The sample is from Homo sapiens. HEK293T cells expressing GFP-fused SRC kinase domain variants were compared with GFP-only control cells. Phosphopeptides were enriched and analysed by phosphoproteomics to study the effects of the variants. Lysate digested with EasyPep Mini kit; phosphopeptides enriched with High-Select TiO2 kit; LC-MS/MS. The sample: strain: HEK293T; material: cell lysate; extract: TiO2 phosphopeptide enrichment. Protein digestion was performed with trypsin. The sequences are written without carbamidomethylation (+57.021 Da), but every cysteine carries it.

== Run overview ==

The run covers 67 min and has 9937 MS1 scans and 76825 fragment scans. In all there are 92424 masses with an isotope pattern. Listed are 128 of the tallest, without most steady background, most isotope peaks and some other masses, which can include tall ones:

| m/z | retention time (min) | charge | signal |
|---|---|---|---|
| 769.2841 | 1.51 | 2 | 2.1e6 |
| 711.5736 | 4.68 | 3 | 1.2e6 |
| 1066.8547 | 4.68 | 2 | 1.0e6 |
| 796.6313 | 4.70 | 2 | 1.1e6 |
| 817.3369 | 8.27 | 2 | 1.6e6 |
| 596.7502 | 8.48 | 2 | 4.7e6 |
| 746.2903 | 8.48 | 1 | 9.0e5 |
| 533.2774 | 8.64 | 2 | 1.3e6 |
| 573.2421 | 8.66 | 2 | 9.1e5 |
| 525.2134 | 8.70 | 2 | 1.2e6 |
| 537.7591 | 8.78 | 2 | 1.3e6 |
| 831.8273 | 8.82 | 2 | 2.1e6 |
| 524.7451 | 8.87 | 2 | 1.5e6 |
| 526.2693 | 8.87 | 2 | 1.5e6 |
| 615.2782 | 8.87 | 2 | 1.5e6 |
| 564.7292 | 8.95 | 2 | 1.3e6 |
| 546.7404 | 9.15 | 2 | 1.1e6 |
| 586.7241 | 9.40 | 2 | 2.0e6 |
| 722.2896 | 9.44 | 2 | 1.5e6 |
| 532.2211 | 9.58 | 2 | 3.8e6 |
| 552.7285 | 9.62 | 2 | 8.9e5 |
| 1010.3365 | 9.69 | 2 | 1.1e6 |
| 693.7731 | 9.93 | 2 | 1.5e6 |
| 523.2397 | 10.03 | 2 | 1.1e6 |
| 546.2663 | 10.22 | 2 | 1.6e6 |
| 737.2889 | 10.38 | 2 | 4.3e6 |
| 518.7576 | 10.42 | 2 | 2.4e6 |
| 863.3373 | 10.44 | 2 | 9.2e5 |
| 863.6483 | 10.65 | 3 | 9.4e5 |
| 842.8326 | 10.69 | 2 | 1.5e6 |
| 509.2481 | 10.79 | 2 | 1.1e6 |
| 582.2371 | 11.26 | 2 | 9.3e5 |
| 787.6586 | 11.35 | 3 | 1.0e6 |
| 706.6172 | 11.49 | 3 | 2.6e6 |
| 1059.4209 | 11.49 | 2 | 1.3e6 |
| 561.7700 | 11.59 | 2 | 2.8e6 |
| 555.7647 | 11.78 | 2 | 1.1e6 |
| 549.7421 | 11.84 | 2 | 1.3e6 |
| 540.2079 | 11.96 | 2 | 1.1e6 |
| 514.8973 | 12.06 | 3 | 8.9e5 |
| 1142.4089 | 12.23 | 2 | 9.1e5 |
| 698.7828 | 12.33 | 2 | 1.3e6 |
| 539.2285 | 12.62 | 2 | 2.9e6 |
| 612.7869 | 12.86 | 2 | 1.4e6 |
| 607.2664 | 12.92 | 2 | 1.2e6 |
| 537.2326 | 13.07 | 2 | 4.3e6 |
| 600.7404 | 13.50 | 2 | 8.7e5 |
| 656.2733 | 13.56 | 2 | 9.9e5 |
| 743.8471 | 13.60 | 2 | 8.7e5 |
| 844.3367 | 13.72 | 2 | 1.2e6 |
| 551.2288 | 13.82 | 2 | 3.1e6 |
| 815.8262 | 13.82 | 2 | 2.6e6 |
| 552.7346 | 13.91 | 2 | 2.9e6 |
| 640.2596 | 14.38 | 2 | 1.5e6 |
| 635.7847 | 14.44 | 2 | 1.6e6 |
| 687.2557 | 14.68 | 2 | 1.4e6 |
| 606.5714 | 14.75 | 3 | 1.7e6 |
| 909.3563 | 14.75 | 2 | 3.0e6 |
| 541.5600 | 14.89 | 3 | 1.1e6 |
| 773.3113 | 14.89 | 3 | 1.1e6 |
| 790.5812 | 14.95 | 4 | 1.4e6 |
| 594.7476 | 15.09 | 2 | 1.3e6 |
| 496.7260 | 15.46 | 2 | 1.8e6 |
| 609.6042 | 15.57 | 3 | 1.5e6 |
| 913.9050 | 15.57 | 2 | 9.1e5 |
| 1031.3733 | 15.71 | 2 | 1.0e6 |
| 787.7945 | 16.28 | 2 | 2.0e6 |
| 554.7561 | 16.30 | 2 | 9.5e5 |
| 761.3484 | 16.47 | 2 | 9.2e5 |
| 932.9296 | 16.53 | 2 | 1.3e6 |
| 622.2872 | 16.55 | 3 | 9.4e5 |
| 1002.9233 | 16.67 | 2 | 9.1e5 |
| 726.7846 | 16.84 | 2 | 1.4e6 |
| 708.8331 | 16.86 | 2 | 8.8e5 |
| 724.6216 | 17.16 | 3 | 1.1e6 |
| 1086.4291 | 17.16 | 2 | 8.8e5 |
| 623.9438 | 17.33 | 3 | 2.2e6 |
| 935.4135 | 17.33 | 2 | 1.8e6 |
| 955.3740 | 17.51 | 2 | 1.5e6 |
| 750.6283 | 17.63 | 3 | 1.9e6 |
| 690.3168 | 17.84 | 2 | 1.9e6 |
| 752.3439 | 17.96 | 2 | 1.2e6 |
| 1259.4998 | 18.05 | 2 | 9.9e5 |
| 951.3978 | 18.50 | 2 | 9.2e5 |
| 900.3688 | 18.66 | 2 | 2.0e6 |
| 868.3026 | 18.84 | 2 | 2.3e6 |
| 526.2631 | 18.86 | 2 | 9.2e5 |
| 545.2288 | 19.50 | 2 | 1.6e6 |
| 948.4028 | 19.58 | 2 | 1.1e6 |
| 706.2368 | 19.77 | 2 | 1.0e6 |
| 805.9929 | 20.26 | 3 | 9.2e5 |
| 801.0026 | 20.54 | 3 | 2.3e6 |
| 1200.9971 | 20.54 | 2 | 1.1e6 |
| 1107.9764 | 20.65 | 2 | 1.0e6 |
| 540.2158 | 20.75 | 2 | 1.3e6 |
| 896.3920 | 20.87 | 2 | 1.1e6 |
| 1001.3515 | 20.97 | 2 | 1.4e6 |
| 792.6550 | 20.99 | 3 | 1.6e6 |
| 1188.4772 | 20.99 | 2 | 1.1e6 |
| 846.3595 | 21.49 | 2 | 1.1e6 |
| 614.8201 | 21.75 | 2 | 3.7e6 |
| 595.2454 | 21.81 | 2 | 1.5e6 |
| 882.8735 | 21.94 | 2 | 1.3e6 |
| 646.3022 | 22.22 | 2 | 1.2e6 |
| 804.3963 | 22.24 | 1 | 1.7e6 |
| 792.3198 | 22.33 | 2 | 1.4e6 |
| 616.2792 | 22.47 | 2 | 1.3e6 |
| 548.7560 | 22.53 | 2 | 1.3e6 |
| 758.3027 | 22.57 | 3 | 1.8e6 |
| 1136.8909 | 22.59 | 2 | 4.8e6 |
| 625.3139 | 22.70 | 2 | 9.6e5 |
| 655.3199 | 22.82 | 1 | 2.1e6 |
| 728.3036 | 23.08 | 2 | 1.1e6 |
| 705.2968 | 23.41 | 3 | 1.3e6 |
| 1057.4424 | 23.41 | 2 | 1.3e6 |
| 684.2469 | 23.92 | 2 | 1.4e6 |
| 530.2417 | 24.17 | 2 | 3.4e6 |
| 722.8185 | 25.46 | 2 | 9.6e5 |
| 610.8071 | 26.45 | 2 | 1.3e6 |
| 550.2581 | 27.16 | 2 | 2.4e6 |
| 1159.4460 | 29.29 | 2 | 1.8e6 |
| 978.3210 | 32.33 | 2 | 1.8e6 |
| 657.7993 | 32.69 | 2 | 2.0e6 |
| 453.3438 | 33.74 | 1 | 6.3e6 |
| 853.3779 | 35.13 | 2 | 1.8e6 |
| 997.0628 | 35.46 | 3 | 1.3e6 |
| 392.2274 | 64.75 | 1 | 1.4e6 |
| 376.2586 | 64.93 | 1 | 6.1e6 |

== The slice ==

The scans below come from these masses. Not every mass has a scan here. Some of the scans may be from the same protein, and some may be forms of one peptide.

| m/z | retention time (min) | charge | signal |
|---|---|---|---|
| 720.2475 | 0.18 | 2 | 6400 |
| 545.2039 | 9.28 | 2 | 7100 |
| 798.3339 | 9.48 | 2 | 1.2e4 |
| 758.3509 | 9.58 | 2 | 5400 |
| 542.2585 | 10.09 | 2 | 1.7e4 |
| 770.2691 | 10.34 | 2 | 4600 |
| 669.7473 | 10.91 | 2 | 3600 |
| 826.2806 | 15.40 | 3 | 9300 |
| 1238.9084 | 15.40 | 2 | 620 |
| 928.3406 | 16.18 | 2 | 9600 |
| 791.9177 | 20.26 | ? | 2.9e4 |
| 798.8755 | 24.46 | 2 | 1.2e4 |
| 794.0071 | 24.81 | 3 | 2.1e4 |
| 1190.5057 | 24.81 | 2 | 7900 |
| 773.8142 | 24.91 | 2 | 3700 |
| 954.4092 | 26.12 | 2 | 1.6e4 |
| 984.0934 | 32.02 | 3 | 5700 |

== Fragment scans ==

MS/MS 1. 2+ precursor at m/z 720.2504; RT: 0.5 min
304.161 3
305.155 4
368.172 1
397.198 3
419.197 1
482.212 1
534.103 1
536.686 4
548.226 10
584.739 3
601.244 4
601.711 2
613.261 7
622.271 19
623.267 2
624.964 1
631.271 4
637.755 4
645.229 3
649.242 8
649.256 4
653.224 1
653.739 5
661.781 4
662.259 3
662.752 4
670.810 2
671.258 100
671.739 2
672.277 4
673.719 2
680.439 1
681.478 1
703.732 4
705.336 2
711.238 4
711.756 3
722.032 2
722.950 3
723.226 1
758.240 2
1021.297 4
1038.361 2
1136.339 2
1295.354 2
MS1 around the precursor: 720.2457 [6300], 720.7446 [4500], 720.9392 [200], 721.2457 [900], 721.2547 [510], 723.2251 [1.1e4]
Assignments:
304.161: y2 +ER
419.197: y3 +D
548.226: y4 +E
1021.297: b8
1136.339: b9 +D
1038.361: b9-H3PO4
671.258: prec-H3PO4++
711.238: prec-H2O++
Peptide: RNTS(+79.97)AS(+79.97)DEDER [possible, 50%]; alternatively RNT(+79.97)SAS(+79.97)DEDER [unlikely, 25%]; alternatively RNT(+79.97)S(+79.97)ASDEDER [unlikely, 10%]

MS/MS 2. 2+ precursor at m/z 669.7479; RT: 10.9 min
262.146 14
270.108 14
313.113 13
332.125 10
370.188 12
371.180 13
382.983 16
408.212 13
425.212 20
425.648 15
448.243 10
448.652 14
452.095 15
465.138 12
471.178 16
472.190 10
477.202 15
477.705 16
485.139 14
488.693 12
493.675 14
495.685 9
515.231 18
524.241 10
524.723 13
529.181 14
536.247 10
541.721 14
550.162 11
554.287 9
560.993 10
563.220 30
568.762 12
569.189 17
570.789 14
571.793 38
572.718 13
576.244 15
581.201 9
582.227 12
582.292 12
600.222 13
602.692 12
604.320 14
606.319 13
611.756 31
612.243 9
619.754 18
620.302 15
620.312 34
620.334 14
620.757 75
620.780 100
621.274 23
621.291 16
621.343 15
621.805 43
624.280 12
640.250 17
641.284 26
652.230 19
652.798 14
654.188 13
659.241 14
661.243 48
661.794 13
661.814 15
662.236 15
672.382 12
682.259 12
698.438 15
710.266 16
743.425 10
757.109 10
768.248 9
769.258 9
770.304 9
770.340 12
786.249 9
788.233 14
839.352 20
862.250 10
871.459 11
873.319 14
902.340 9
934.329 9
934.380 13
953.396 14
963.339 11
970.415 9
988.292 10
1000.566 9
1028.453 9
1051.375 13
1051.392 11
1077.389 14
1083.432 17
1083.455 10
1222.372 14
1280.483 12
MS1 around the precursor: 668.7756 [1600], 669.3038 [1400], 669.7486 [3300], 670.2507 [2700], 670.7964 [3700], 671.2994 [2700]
Assignments:
262.146: y2 +SR
425.212: y3 +Y
641.284: y5 +SE
770.340: y6 +E
1051.375: y8 +NS(+79.97)
536.247: y4-H2O
839.352: y7-H3PO4
953.396: y8-H3PO4
477.202: y8-H3PO4++
541.721: y9-H3PO4++
270.108: b3-H2O
471.178: b5-H3PO4
600.222: b6-H3PO4
620.757: prec-H3PO4++
661.243: prec-NH3++
477.705: y8-H3PO4++ M+1
Peptide: ASENS(+79.97)ESEYSR [confident, 98%]

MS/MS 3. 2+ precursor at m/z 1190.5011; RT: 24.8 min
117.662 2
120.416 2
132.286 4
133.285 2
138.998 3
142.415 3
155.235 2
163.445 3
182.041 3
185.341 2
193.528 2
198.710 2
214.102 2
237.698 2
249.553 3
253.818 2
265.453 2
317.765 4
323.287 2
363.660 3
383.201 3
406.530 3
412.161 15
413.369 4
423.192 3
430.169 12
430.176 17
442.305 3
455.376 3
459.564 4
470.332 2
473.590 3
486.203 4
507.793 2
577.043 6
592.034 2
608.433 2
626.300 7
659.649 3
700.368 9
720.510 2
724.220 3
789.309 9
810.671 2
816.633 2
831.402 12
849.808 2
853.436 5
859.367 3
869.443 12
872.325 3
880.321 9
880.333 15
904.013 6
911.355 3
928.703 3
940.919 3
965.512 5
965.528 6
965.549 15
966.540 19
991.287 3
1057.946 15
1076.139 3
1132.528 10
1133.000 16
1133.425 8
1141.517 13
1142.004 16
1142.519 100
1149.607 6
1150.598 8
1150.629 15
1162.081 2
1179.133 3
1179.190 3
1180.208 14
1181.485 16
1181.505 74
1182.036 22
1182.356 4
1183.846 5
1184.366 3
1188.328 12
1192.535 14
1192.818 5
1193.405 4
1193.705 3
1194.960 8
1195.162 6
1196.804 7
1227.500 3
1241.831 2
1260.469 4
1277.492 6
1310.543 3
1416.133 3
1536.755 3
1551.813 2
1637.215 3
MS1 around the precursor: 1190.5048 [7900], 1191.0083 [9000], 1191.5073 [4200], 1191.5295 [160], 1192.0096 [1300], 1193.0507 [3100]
Assignments:
700.368: y7
965.512: y10 +PPA
1149.607: y12 +PS
430.169: b3 +EHY
626.300: b5 +PV
880.321: b7 +SS(+79.97)
412.161: b3-H2O
1133.425: b10-H3PO4
1141.517: prec-H3PO4++
1181.505: prec-H2O++
Peptide: EHYPVSS(+79.97)PSS(+79.97)PSPPAQPGGVSR [unlikely, 35%]; alternatively EHYPVS(+79.97)SPSS(+79.97)PSPPAQPGGVSR [unlikely, 25%]; alternatively EHYPVSS(+79.97)PS(+79.97)SPSPPAQPGGVSR [unlikely, 10%]; alternatively EHYPVS(+79.97)SPS(+79.97)SPSPPAQPGGVSR [unlikely, 10%]; alternatively other [unlikely, 20%]

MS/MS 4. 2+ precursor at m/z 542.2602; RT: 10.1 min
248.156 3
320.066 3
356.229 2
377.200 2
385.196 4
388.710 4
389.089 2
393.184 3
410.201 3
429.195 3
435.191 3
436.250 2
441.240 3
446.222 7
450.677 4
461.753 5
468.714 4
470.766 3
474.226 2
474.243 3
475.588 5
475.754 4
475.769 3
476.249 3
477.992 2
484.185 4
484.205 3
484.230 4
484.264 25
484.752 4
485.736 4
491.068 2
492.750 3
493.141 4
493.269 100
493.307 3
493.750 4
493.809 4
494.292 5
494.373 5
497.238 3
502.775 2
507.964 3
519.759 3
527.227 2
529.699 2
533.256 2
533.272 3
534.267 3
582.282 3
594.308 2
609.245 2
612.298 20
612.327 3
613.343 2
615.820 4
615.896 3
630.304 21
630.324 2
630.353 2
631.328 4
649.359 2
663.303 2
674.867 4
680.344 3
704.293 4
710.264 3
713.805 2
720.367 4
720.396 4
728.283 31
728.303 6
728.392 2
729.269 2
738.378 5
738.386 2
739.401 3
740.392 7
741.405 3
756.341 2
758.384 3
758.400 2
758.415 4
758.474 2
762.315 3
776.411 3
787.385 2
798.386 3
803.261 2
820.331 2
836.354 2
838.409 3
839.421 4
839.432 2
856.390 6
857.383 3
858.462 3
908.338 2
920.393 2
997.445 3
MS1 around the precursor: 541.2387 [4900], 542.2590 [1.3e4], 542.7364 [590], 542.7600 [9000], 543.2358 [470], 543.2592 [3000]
Assignments:
248.156: y2 +TK
377.200: y3 +E
728.283: y6 +PSS(+79.97)
856.390: y7 +K
356.229: b3 +NLK
836.354: b7
446.222: y4-H3PO4
630.304: y6-H3PO4
710.264: y6-H2O
758.400: y7-H3PO4
436.250: b4-NH3
738.378: b7-H3PO4
839.421: b8-H3PO4
493.269: prec-H3PO4++
533.256: prec-H2O++
Peptide: NLKPSS(+79.97)ETK [likely, 70%]; alternatively NLKPS(+79.97)SETK [unlikely, 30%]

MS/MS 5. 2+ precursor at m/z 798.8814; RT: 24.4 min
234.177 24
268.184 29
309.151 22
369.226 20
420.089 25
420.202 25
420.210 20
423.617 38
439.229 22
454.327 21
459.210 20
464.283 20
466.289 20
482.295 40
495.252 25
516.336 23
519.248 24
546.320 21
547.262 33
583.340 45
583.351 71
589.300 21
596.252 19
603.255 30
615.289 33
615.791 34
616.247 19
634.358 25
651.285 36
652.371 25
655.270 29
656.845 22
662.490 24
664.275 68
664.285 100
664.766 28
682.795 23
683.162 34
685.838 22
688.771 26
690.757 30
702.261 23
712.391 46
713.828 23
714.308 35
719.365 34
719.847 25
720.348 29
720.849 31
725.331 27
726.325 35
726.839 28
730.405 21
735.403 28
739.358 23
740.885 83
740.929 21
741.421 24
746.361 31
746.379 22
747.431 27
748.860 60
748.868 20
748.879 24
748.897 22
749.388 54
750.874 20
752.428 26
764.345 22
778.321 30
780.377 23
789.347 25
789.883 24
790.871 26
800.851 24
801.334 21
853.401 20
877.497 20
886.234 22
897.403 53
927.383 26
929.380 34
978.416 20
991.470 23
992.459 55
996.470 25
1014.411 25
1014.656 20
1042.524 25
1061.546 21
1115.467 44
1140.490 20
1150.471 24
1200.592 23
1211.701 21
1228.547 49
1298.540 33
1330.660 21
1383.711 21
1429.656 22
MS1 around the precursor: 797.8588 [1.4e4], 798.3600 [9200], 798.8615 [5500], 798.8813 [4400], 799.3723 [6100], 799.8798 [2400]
Assignments:
420.210: y4
746.361: y7 +PTQ
927.383: y8 +T(+79.97)
1014.411: y9 +S
1115.467: y10 +T
1228.547: y11 +L
482.295: b5
583.340: b6 +T
1330.660: y13-H3PO4
464.283: b5-H2O
652.371: b7-H2O
789.883: prec-H2O++
Peptide: PAVTLTST(+79.97)PTQGESK [likely, 75%]; alternatively PAVTLTS(+79.97)TPTQGESK [unlikely, 5%]; alternatively other [unlikely, 20%]

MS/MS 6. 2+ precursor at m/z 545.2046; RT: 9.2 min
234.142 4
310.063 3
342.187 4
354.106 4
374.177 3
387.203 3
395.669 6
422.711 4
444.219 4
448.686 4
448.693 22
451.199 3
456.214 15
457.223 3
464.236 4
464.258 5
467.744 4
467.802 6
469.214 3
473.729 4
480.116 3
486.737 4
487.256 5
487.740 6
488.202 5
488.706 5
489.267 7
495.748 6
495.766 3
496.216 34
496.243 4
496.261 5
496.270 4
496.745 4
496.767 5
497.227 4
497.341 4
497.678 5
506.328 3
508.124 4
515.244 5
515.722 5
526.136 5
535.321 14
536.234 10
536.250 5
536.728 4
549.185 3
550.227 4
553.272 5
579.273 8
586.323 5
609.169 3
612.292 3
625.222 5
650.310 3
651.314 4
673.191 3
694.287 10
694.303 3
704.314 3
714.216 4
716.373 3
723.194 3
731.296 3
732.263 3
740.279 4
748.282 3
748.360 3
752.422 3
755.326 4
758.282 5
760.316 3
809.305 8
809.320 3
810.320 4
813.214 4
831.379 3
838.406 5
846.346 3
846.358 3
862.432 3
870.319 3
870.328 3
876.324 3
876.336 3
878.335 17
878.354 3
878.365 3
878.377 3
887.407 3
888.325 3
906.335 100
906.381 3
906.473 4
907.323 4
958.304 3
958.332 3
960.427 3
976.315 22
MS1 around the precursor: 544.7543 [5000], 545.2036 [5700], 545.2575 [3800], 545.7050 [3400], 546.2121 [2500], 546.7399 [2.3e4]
Assignments:
234.142: y2 +SK
464.236: y4 +TE
579.273: y5 +D
694.287: y6 +D
809.320: y7 +D
976.315: y8 +S(+79.97)
878.335: y8-H3PO4
958.304: y8-H2O
758.282: b7-H3PO4
496.216: prec-H3PO4++
Peptide: LS(+79.97)DDDTESK [confident, 99%]

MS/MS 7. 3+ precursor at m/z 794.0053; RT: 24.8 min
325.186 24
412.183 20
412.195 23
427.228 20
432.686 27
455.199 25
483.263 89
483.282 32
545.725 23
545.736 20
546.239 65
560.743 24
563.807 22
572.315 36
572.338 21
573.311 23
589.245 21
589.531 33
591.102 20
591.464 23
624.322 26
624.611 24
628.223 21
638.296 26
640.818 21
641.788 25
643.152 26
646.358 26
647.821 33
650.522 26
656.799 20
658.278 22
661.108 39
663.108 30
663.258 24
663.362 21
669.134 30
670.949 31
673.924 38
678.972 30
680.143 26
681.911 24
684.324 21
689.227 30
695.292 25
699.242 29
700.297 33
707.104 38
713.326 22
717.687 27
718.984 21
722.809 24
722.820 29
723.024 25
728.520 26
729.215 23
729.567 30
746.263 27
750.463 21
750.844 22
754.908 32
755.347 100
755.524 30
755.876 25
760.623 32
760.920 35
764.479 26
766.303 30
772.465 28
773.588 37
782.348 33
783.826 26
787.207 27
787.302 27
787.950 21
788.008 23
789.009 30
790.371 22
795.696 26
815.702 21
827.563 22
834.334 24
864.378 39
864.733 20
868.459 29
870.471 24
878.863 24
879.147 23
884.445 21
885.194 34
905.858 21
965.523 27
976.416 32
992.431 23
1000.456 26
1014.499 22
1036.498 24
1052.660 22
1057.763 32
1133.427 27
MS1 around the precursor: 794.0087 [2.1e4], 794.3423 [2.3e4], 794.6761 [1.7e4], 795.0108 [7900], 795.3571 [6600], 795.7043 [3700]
Assignments:
572.315: y6
868.459: y9 +PAQ
965.523: y10 +P
483.263: y10++
750.844: y15++
834.334: y16++ +S(+79.97)
713.326: b6
782.348: b7-H3PO4
1133.427: b10-H3PO4
699.242: b12-H2O++
788.008: prec-H2O+++
Peptide: EHYPVSS(+79.97)PSS(+79.97)PSPPAQPGGVSR [possible, 45%]; alternatively EHYPVSS(+79.97)PSSPS(+79.97)PPAQPGGVSR [unlikely, 15%]; alternatively EHYPVSS(+79.97)PS(+79.97)SPSPPAQPGGVSR [unlikely, 15%]; alternatively other [unlikely, 25%]

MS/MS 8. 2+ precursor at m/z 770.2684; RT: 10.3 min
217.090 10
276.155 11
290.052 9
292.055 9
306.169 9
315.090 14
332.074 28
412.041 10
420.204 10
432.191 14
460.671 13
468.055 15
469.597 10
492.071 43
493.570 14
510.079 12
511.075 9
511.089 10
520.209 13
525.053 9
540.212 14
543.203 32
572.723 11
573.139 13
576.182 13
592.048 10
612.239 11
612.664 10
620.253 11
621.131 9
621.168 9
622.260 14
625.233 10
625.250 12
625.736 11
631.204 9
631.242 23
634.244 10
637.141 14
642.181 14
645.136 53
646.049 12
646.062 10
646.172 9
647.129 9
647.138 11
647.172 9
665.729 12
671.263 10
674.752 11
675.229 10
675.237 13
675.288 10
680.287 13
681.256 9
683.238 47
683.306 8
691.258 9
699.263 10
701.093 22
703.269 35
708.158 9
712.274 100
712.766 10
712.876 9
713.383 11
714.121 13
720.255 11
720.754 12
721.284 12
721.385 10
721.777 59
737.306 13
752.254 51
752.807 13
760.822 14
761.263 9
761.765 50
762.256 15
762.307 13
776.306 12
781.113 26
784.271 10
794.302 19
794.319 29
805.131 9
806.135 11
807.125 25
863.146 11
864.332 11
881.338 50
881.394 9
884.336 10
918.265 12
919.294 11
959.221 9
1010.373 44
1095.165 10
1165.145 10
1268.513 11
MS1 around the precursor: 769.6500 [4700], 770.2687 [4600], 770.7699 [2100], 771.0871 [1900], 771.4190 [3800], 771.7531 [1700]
Assignments:
420.204: y3 +NMR
622.260: y5 +SD
794.302: y7 +GD
881.338: y8 +S
1010.373: y9 +E
683.238: y12++ +STS(+79.97)
918.265: b9
720.255: y6-NH3
776.306: y7-H2O
864.332: y8-NH3
540.212: y10-H3PO4++
631.204: y11-NH3++
634.244: y12-H3PO4++
721.284: prec-H3PO4++
761.263: prec-H2O++
761.765: prec-NH3++
Peptide: SSSTS(+79.97)ESGDSDNMR [unlikely, 30%]; alternatively SSST(+79.97)SESGDSDNMR [unlikely, 30%]; alternatively SSS(+79.97)TSESGDSDNMR [unlikely, 25%]; alternatively S(+79.97)SSTSESGDSDNMR [unlikely, 5%]

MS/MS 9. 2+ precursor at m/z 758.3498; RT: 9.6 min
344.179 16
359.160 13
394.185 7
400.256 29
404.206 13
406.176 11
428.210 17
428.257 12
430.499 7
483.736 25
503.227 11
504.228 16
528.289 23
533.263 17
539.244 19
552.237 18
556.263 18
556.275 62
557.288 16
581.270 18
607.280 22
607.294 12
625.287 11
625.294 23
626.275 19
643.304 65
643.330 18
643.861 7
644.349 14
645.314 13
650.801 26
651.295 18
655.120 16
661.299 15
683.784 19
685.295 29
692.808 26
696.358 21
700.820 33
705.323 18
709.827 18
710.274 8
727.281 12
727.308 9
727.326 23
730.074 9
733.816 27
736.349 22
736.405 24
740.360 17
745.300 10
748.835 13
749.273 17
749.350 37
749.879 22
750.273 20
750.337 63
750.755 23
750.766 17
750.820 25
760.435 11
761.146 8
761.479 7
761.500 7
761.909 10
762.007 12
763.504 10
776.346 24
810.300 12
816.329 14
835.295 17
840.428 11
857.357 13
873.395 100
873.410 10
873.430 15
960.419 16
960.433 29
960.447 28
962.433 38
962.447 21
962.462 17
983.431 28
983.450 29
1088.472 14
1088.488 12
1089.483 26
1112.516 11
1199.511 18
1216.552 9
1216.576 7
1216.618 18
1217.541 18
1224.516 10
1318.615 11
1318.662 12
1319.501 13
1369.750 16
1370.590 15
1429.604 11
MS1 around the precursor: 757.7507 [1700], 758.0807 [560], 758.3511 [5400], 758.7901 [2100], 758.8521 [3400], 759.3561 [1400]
Assignments:
533.263: y4
776.346: y6 +QD
873.395: y7 +P
960.433: y8 +S
1088.488: y9 +Q
1216.552: y10 +Q
709.827: y12++ +TT
428.210: b4
556.275: b5 +Q
643.304: b6 +S
740.360: b7 +P
983.450: b9 +QD
1199.511: y10-NH3
700.820: y12-H2O++
539.244: b5-NH3
625.294: b6-H2O
626.275: b6-NH3
749.350: prec-H2O++
Peptide: PTTQQSPQDEQEK [confident, 99%]

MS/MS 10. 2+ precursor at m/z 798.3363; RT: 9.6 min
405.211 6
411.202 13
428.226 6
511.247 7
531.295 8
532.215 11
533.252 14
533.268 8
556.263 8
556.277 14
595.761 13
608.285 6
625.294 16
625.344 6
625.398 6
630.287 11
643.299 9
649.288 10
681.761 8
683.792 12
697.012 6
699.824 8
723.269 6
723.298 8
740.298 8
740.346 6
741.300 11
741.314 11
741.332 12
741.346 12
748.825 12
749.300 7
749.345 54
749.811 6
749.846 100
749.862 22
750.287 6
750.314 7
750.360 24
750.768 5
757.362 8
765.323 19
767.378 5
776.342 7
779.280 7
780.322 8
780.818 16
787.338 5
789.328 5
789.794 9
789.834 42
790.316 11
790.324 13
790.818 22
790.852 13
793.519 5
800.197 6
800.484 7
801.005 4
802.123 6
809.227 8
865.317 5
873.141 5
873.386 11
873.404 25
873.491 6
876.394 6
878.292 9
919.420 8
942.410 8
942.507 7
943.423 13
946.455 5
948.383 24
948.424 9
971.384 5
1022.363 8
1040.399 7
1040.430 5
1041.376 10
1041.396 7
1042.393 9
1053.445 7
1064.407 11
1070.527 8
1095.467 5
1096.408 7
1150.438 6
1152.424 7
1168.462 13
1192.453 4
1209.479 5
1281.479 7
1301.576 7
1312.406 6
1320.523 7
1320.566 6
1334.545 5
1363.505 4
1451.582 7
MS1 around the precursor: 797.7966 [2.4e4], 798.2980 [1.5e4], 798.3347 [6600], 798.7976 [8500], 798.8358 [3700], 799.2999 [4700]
Compared with scan 9, the neutral mass is about 79.97 Da heavier. Recurring here: scan 9's b5, y4, y6 and y7. Shifted by that mass, divided by the ion's charge: scan 9's b6 to 723.269, y8 to 1040.399, y9 to 1168.462, y12++ to 749.811.
Assignments:
533.252: y4
776.342: y6 +QD
873.386: y7 +P
1040.399: y8 +S(+79.97)
1168.462: y9 +Q
749.811: y12++ +TTQ
556.277: b5
723.269: b6 +S(+79.97)
948.383: b8 +PQ
1192.453: b10 +DE
1320.523: b11 +Q
942.410: y8-H3PO4
1022.363: y8-H2O
1150.438: y9-H2O
741.300: y12-NH3++
625.294: b6-H3PO4
749.345: prec-H3PO4++
789.328: prec-H2O++
789.834: prec-NH3++
1041.396: y8 M+1
1042.393: y8 M+2
Peptide: PTTQQS(+79.97)PQDEQEK [confident, 99%]

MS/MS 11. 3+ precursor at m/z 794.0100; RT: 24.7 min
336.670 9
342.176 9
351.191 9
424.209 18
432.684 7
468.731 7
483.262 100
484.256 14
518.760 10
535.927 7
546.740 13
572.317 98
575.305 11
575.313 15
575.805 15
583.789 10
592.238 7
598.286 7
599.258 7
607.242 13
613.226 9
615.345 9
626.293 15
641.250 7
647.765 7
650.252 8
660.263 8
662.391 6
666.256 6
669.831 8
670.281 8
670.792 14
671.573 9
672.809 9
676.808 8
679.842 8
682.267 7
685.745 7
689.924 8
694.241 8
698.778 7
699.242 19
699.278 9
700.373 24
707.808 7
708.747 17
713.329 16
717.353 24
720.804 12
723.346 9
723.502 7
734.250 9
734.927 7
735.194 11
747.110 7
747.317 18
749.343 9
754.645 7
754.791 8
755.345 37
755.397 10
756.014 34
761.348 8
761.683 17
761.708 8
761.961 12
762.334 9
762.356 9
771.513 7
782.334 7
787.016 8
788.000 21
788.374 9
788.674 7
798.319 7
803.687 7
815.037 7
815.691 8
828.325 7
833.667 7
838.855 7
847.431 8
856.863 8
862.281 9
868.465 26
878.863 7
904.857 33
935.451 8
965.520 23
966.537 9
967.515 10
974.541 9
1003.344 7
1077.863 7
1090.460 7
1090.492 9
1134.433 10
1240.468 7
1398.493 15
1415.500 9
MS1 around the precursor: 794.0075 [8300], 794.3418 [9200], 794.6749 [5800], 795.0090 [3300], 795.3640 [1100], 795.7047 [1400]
Assignments:
572.317: y6
700.373: y7 +Q
868.465: y9 +PA
965.520: y10 +P
483.262: y10++
575.305: y12++ +PS
626.293: b5
713.329: b6 +S
1415.500: b12
904.857: b16++
342.176: y7-NH3++
699.242: b12-H2O++
761.348: prec-H3PO4+++
788.000: prec-H2O+++
575.805: y12++ M+1
761.683: prec-H3PO4+++ M+1
Peptide: EHYPVSS(+79.97)PSS(+79.97)PSPPAQPGGVSR [possible, 50%]; alternatively EHYPVSS(+79.97)PS(+79.97)SPSPPAQPGGVSR [unlikely, 15%]; alternatively EHYPVSSPS(+79.97)S(+79.97)PSPPAQPGGVSR [unlikely, 15%]; alternatively other [unlikely, 20%]

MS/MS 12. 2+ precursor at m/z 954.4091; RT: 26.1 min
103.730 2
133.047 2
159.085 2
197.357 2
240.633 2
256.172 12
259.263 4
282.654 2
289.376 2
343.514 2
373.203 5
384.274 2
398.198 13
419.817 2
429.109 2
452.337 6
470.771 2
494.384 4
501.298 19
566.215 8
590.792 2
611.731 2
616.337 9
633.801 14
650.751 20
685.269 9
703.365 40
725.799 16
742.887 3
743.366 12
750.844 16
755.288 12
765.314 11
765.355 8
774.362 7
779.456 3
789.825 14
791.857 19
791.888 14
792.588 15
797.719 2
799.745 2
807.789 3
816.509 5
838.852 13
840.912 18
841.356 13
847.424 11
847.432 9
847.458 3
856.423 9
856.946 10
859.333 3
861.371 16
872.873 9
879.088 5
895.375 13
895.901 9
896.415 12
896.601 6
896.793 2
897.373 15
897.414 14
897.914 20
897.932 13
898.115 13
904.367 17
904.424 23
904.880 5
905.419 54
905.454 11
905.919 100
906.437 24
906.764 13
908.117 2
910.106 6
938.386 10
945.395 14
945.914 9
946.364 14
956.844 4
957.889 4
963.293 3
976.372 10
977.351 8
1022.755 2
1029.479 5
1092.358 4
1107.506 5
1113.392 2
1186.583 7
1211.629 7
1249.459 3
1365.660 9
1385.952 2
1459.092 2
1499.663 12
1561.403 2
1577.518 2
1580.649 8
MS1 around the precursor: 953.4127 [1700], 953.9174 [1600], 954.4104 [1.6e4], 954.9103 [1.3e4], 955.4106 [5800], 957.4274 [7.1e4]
Assignments:
373.203: y3 +PEK
501.298: y4 +K
616.337: y5 +D
703.365: y6 +S
1499.663: y13
897.373: y15++ +LT(+79.97)
977.351: b8
1092.358: b9 +D
791.857: y14-H3PO4++
398.198: b4-H3PO4
765.314: b7-H3PO4
905.419: prec-H3PO4++
945.395: prec-H2O++
905.919: prec-H3PO4++ M+1
Peptide: NLT(+79.97)SSS(+79.97)LNDISDKPEK [possible, 45%]; alternatively NLT(+79.97)SS(+79.97)SLNDISDKPEK [unlikely, 15%]; alternatively NLTS(+79.97)S(+79.97)SLNDISDKPEK [unlikely, 10%]; alternatively NLTS(+79.97)SS(+79.97)LNDISDKPEK [unlikely, 10%]; alternatively other [unlikely, 20%]

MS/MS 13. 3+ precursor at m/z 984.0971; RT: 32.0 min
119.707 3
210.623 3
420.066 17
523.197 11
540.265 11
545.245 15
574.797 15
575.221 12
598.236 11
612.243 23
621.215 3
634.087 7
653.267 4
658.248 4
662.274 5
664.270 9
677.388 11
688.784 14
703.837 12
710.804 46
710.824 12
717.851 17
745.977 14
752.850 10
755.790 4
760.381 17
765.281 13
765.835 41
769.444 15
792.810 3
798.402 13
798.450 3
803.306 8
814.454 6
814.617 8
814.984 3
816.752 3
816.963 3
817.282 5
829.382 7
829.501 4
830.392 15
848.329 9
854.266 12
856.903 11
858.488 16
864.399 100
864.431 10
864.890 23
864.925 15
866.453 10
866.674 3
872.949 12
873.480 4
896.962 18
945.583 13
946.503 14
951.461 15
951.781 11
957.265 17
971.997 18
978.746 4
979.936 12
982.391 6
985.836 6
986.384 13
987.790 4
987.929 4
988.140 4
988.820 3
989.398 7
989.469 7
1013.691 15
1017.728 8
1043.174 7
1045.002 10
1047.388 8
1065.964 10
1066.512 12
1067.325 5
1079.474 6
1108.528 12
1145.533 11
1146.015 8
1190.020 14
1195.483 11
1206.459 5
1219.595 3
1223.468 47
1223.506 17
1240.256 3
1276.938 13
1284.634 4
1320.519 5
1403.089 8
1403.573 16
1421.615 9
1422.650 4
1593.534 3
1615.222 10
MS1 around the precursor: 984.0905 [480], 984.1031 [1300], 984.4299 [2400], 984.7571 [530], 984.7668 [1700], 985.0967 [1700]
Assignments:
1079.474: y10
662.274: y12++ +ED
710.804: y13++ +P
864.399: y16++ +PPL
575.221: b4
1223.468: b10
612.243: b10++
1320.519: b11 +P
765.835: b13++ +PL
653.267: y12-H2O++
1403.573: y13-NH3
1206.459: b10-NH3
Peptide: ERECS(+79.97)PSSPLPPLPEDEEGSEVTNSK [unlikely, 25%]; alternatively ERECSPSS(+79.97)PLPPLPEDEEGSEVTNSK [unlikely, 25%]; alternatively ERECSPS(+79.97)SPLPPLPEDEEGSEVTNSK [unlikely, 10%]; alternatively other [possible, 40%]

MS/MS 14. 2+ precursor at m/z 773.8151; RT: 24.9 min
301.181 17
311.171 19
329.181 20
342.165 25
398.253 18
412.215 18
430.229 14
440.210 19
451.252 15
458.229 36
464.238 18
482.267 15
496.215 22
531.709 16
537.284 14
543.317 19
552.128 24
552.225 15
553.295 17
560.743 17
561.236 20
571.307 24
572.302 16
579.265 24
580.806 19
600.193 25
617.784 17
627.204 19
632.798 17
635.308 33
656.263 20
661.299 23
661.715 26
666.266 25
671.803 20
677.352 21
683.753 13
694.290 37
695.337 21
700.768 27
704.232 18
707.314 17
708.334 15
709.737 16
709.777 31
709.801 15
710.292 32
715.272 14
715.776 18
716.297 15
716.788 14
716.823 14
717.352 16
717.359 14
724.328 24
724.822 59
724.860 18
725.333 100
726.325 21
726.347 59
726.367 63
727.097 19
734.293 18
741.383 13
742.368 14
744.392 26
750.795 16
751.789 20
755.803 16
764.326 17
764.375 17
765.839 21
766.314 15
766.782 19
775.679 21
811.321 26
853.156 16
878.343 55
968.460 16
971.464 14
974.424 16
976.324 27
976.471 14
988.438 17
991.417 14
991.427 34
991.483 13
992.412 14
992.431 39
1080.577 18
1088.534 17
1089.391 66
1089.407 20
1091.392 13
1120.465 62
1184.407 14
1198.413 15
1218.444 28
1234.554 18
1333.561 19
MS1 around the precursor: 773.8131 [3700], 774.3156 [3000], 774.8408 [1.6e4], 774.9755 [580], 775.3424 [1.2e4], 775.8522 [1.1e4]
Against scan 6, this peptide measures about 457.22 Da heavier. Recurring here: scan 6's y4, y5, y6 and y8.
Assignments:
464.238: y4
579.265: y5 +D
694.290: y6 +D
976.324: y8 +S(+79.97)D
1089.391: y9 +L
1218.444: y10 +E
666.266: y11++ +L
709.777: y12++ +S
329.181: b4
458.229: b5 +E
571.307: b6 +L
878.343: y8-H3PO4
991.417: y9-H3PO4
496.215: y9-H3PO4++
1120.465: y10-H3PO4
560.743: y10-H3PO4++
700.768: y12-H2O++
311.171: b4-H2O
440.210: b5-H2O
553.295: b6-H2O
430.229: a5
543.317: a6
724.822: prec-H3PO4++
992.412: y9-H3PO4 M+1
Peptide: GASLELS(+79.97)DDDTESK [confident, 99%]

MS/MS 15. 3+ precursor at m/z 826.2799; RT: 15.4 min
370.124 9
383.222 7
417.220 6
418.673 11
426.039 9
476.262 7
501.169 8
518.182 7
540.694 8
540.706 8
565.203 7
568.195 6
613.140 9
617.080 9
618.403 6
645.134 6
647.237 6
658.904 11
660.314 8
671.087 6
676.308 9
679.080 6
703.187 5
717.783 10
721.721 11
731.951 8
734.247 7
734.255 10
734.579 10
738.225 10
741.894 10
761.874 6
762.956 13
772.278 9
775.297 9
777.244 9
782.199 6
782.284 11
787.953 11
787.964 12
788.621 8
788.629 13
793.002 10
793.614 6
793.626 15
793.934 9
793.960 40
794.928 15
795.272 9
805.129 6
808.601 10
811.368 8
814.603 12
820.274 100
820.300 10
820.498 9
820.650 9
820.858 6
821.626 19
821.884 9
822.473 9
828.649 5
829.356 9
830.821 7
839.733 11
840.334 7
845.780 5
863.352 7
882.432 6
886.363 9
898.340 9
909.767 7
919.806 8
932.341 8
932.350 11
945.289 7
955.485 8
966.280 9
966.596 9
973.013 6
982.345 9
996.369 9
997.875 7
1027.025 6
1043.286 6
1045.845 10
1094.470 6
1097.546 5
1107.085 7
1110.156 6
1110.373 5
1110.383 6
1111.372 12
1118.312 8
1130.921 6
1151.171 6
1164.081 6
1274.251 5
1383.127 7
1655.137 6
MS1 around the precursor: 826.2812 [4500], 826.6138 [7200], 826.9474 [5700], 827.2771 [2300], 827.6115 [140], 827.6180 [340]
Assignments:
417.220: y3 +QNR
660.314: y5 +NE
717.783: y11++
775.297: y12++ +D
1043.286: b8
966.280: b15++
830.821: y13-H2O++
996.369: y16-H3PO4++
370.124: b3-H2O
945.289: b8-H3PO4
1045.845: b17-H3PO4++
793.614: prec-H3PO4+++
820.274: prec-H2O+++
Peptide: EEEES(+79.97)DEDFAHHS(+79.97)DNEQNR [probable, 90%]

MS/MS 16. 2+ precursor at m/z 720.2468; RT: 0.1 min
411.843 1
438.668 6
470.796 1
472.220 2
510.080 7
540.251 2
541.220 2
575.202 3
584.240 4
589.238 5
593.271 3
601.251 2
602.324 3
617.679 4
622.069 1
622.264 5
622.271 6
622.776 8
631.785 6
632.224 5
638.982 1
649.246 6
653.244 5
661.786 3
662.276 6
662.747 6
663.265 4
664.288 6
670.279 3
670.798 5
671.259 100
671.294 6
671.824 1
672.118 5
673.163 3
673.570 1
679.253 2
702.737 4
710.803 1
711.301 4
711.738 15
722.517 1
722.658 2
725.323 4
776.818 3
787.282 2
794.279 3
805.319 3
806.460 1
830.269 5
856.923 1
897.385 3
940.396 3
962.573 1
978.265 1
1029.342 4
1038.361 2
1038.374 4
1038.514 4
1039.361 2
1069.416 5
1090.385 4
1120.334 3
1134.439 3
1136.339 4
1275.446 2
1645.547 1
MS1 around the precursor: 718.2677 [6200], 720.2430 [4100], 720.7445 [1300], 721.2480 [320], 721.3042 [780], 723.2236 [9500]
Assignments:
663.265: y5
830.269: y6 +S(+79.97)
1136.339: b9
679.253: b6-H3PO4
794.279: b7-H3PO4
1038.361: b9-H3PO4
671.259: prec-H3PO4++
711.738: prec-NH3++
1039.361: b9-H3PO4 M+1
Peptide: RNTS(+79.97)AS(+79.97)DEDER [possible, 55%]; alternatively RNT(+79.97)SAS(+79.97)DEDER [unlikely, 25%]; alternatively RNT(+79.97)S(+79.97)ASDEDER [unlikely, 5%]

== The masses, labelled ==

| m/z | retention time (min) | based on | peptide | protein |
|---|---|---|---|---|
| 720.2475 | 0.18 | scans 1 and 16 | RNTS(+79.97)AS(+79.97)DEDER (site uncertain) | LRRFIP1 |
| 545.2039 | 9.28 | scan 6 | LS(+79.97)DDDTESK | MYH10 |
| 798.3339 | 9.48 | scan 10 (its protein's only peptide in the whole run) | PTTQQS(+79.97)PQDEQEK | VPS35 (rests on one peptide) |
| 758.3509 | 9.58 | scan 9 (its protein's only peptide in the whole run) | PTTQQSPQDEQEK | VPS35 (rests on one peptide) |
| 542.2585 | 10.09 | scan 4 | NLKPSS(+79.97)ETK (site uncertain) | WASHC2A (or a close relative) |
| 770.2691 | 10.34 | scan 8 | SSSTS(+79.97)ESGDSDNMR (site uncertain) | ANKRD17 |
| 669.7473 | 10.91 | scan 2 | ASENS(+79.97)ESEYSR | RPAP2 |
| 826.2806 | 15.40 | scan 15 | EEEES(+79.97)DEDFAHHS(+79.97)DNEQNR | WASHC2A |
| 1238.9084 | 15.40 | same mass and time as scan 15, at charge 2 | EEEES(+79.97)DEDFAHHS(+79.97)DNEQNR | WASHC2A |
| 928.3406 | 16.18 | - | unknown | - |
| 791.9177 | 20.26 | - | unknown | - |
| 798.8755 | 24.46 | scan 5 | PAVTLTST(+79.97)PTQGESK (uncertain) | CHD8, if the peptide is right |
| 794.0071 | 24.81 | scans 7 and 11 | EHYPVSS(+79.97)PSS(+79.97)PSPPAQPGGVSR (uncertain) | ANKRD17, if the peptide is right |
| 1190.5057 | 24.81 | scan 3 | EHYPVSS(+79.97)PSS(+79.97)PSPPAQPGGVSR (only a guess) | ANKRD17, if the peptide is right |
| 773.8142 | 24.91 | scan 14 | GASLELS(+79.97)DDDTESK | MYH10 |
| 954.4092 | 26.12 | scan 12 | NLT(+79.97)SSS(+79.97)LNDISDKPEK (site uncertain) | SLC4A4 |
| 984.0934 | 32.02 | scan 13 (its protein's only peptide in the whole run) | ERECS(+79.97)PSSPLPPLPEDEEGSEVTNSK (only a guess) | LIN37, if the peptide is right (rests on one peptide) |

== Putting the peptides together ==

- Scans 4 and 15: 2 peptides of WASH complex subunit 2A (WASHC2A, Q641Q2). These scans cover residues 226-244 and 524-532 of its 1341 residues. 1 of the peptides could also come from a close relative.
- Scans 6 and 14: 2 peptides of Myosin-10 (MYH10, P35580). These scans cover residues 1950-1963 of its 1976 residues.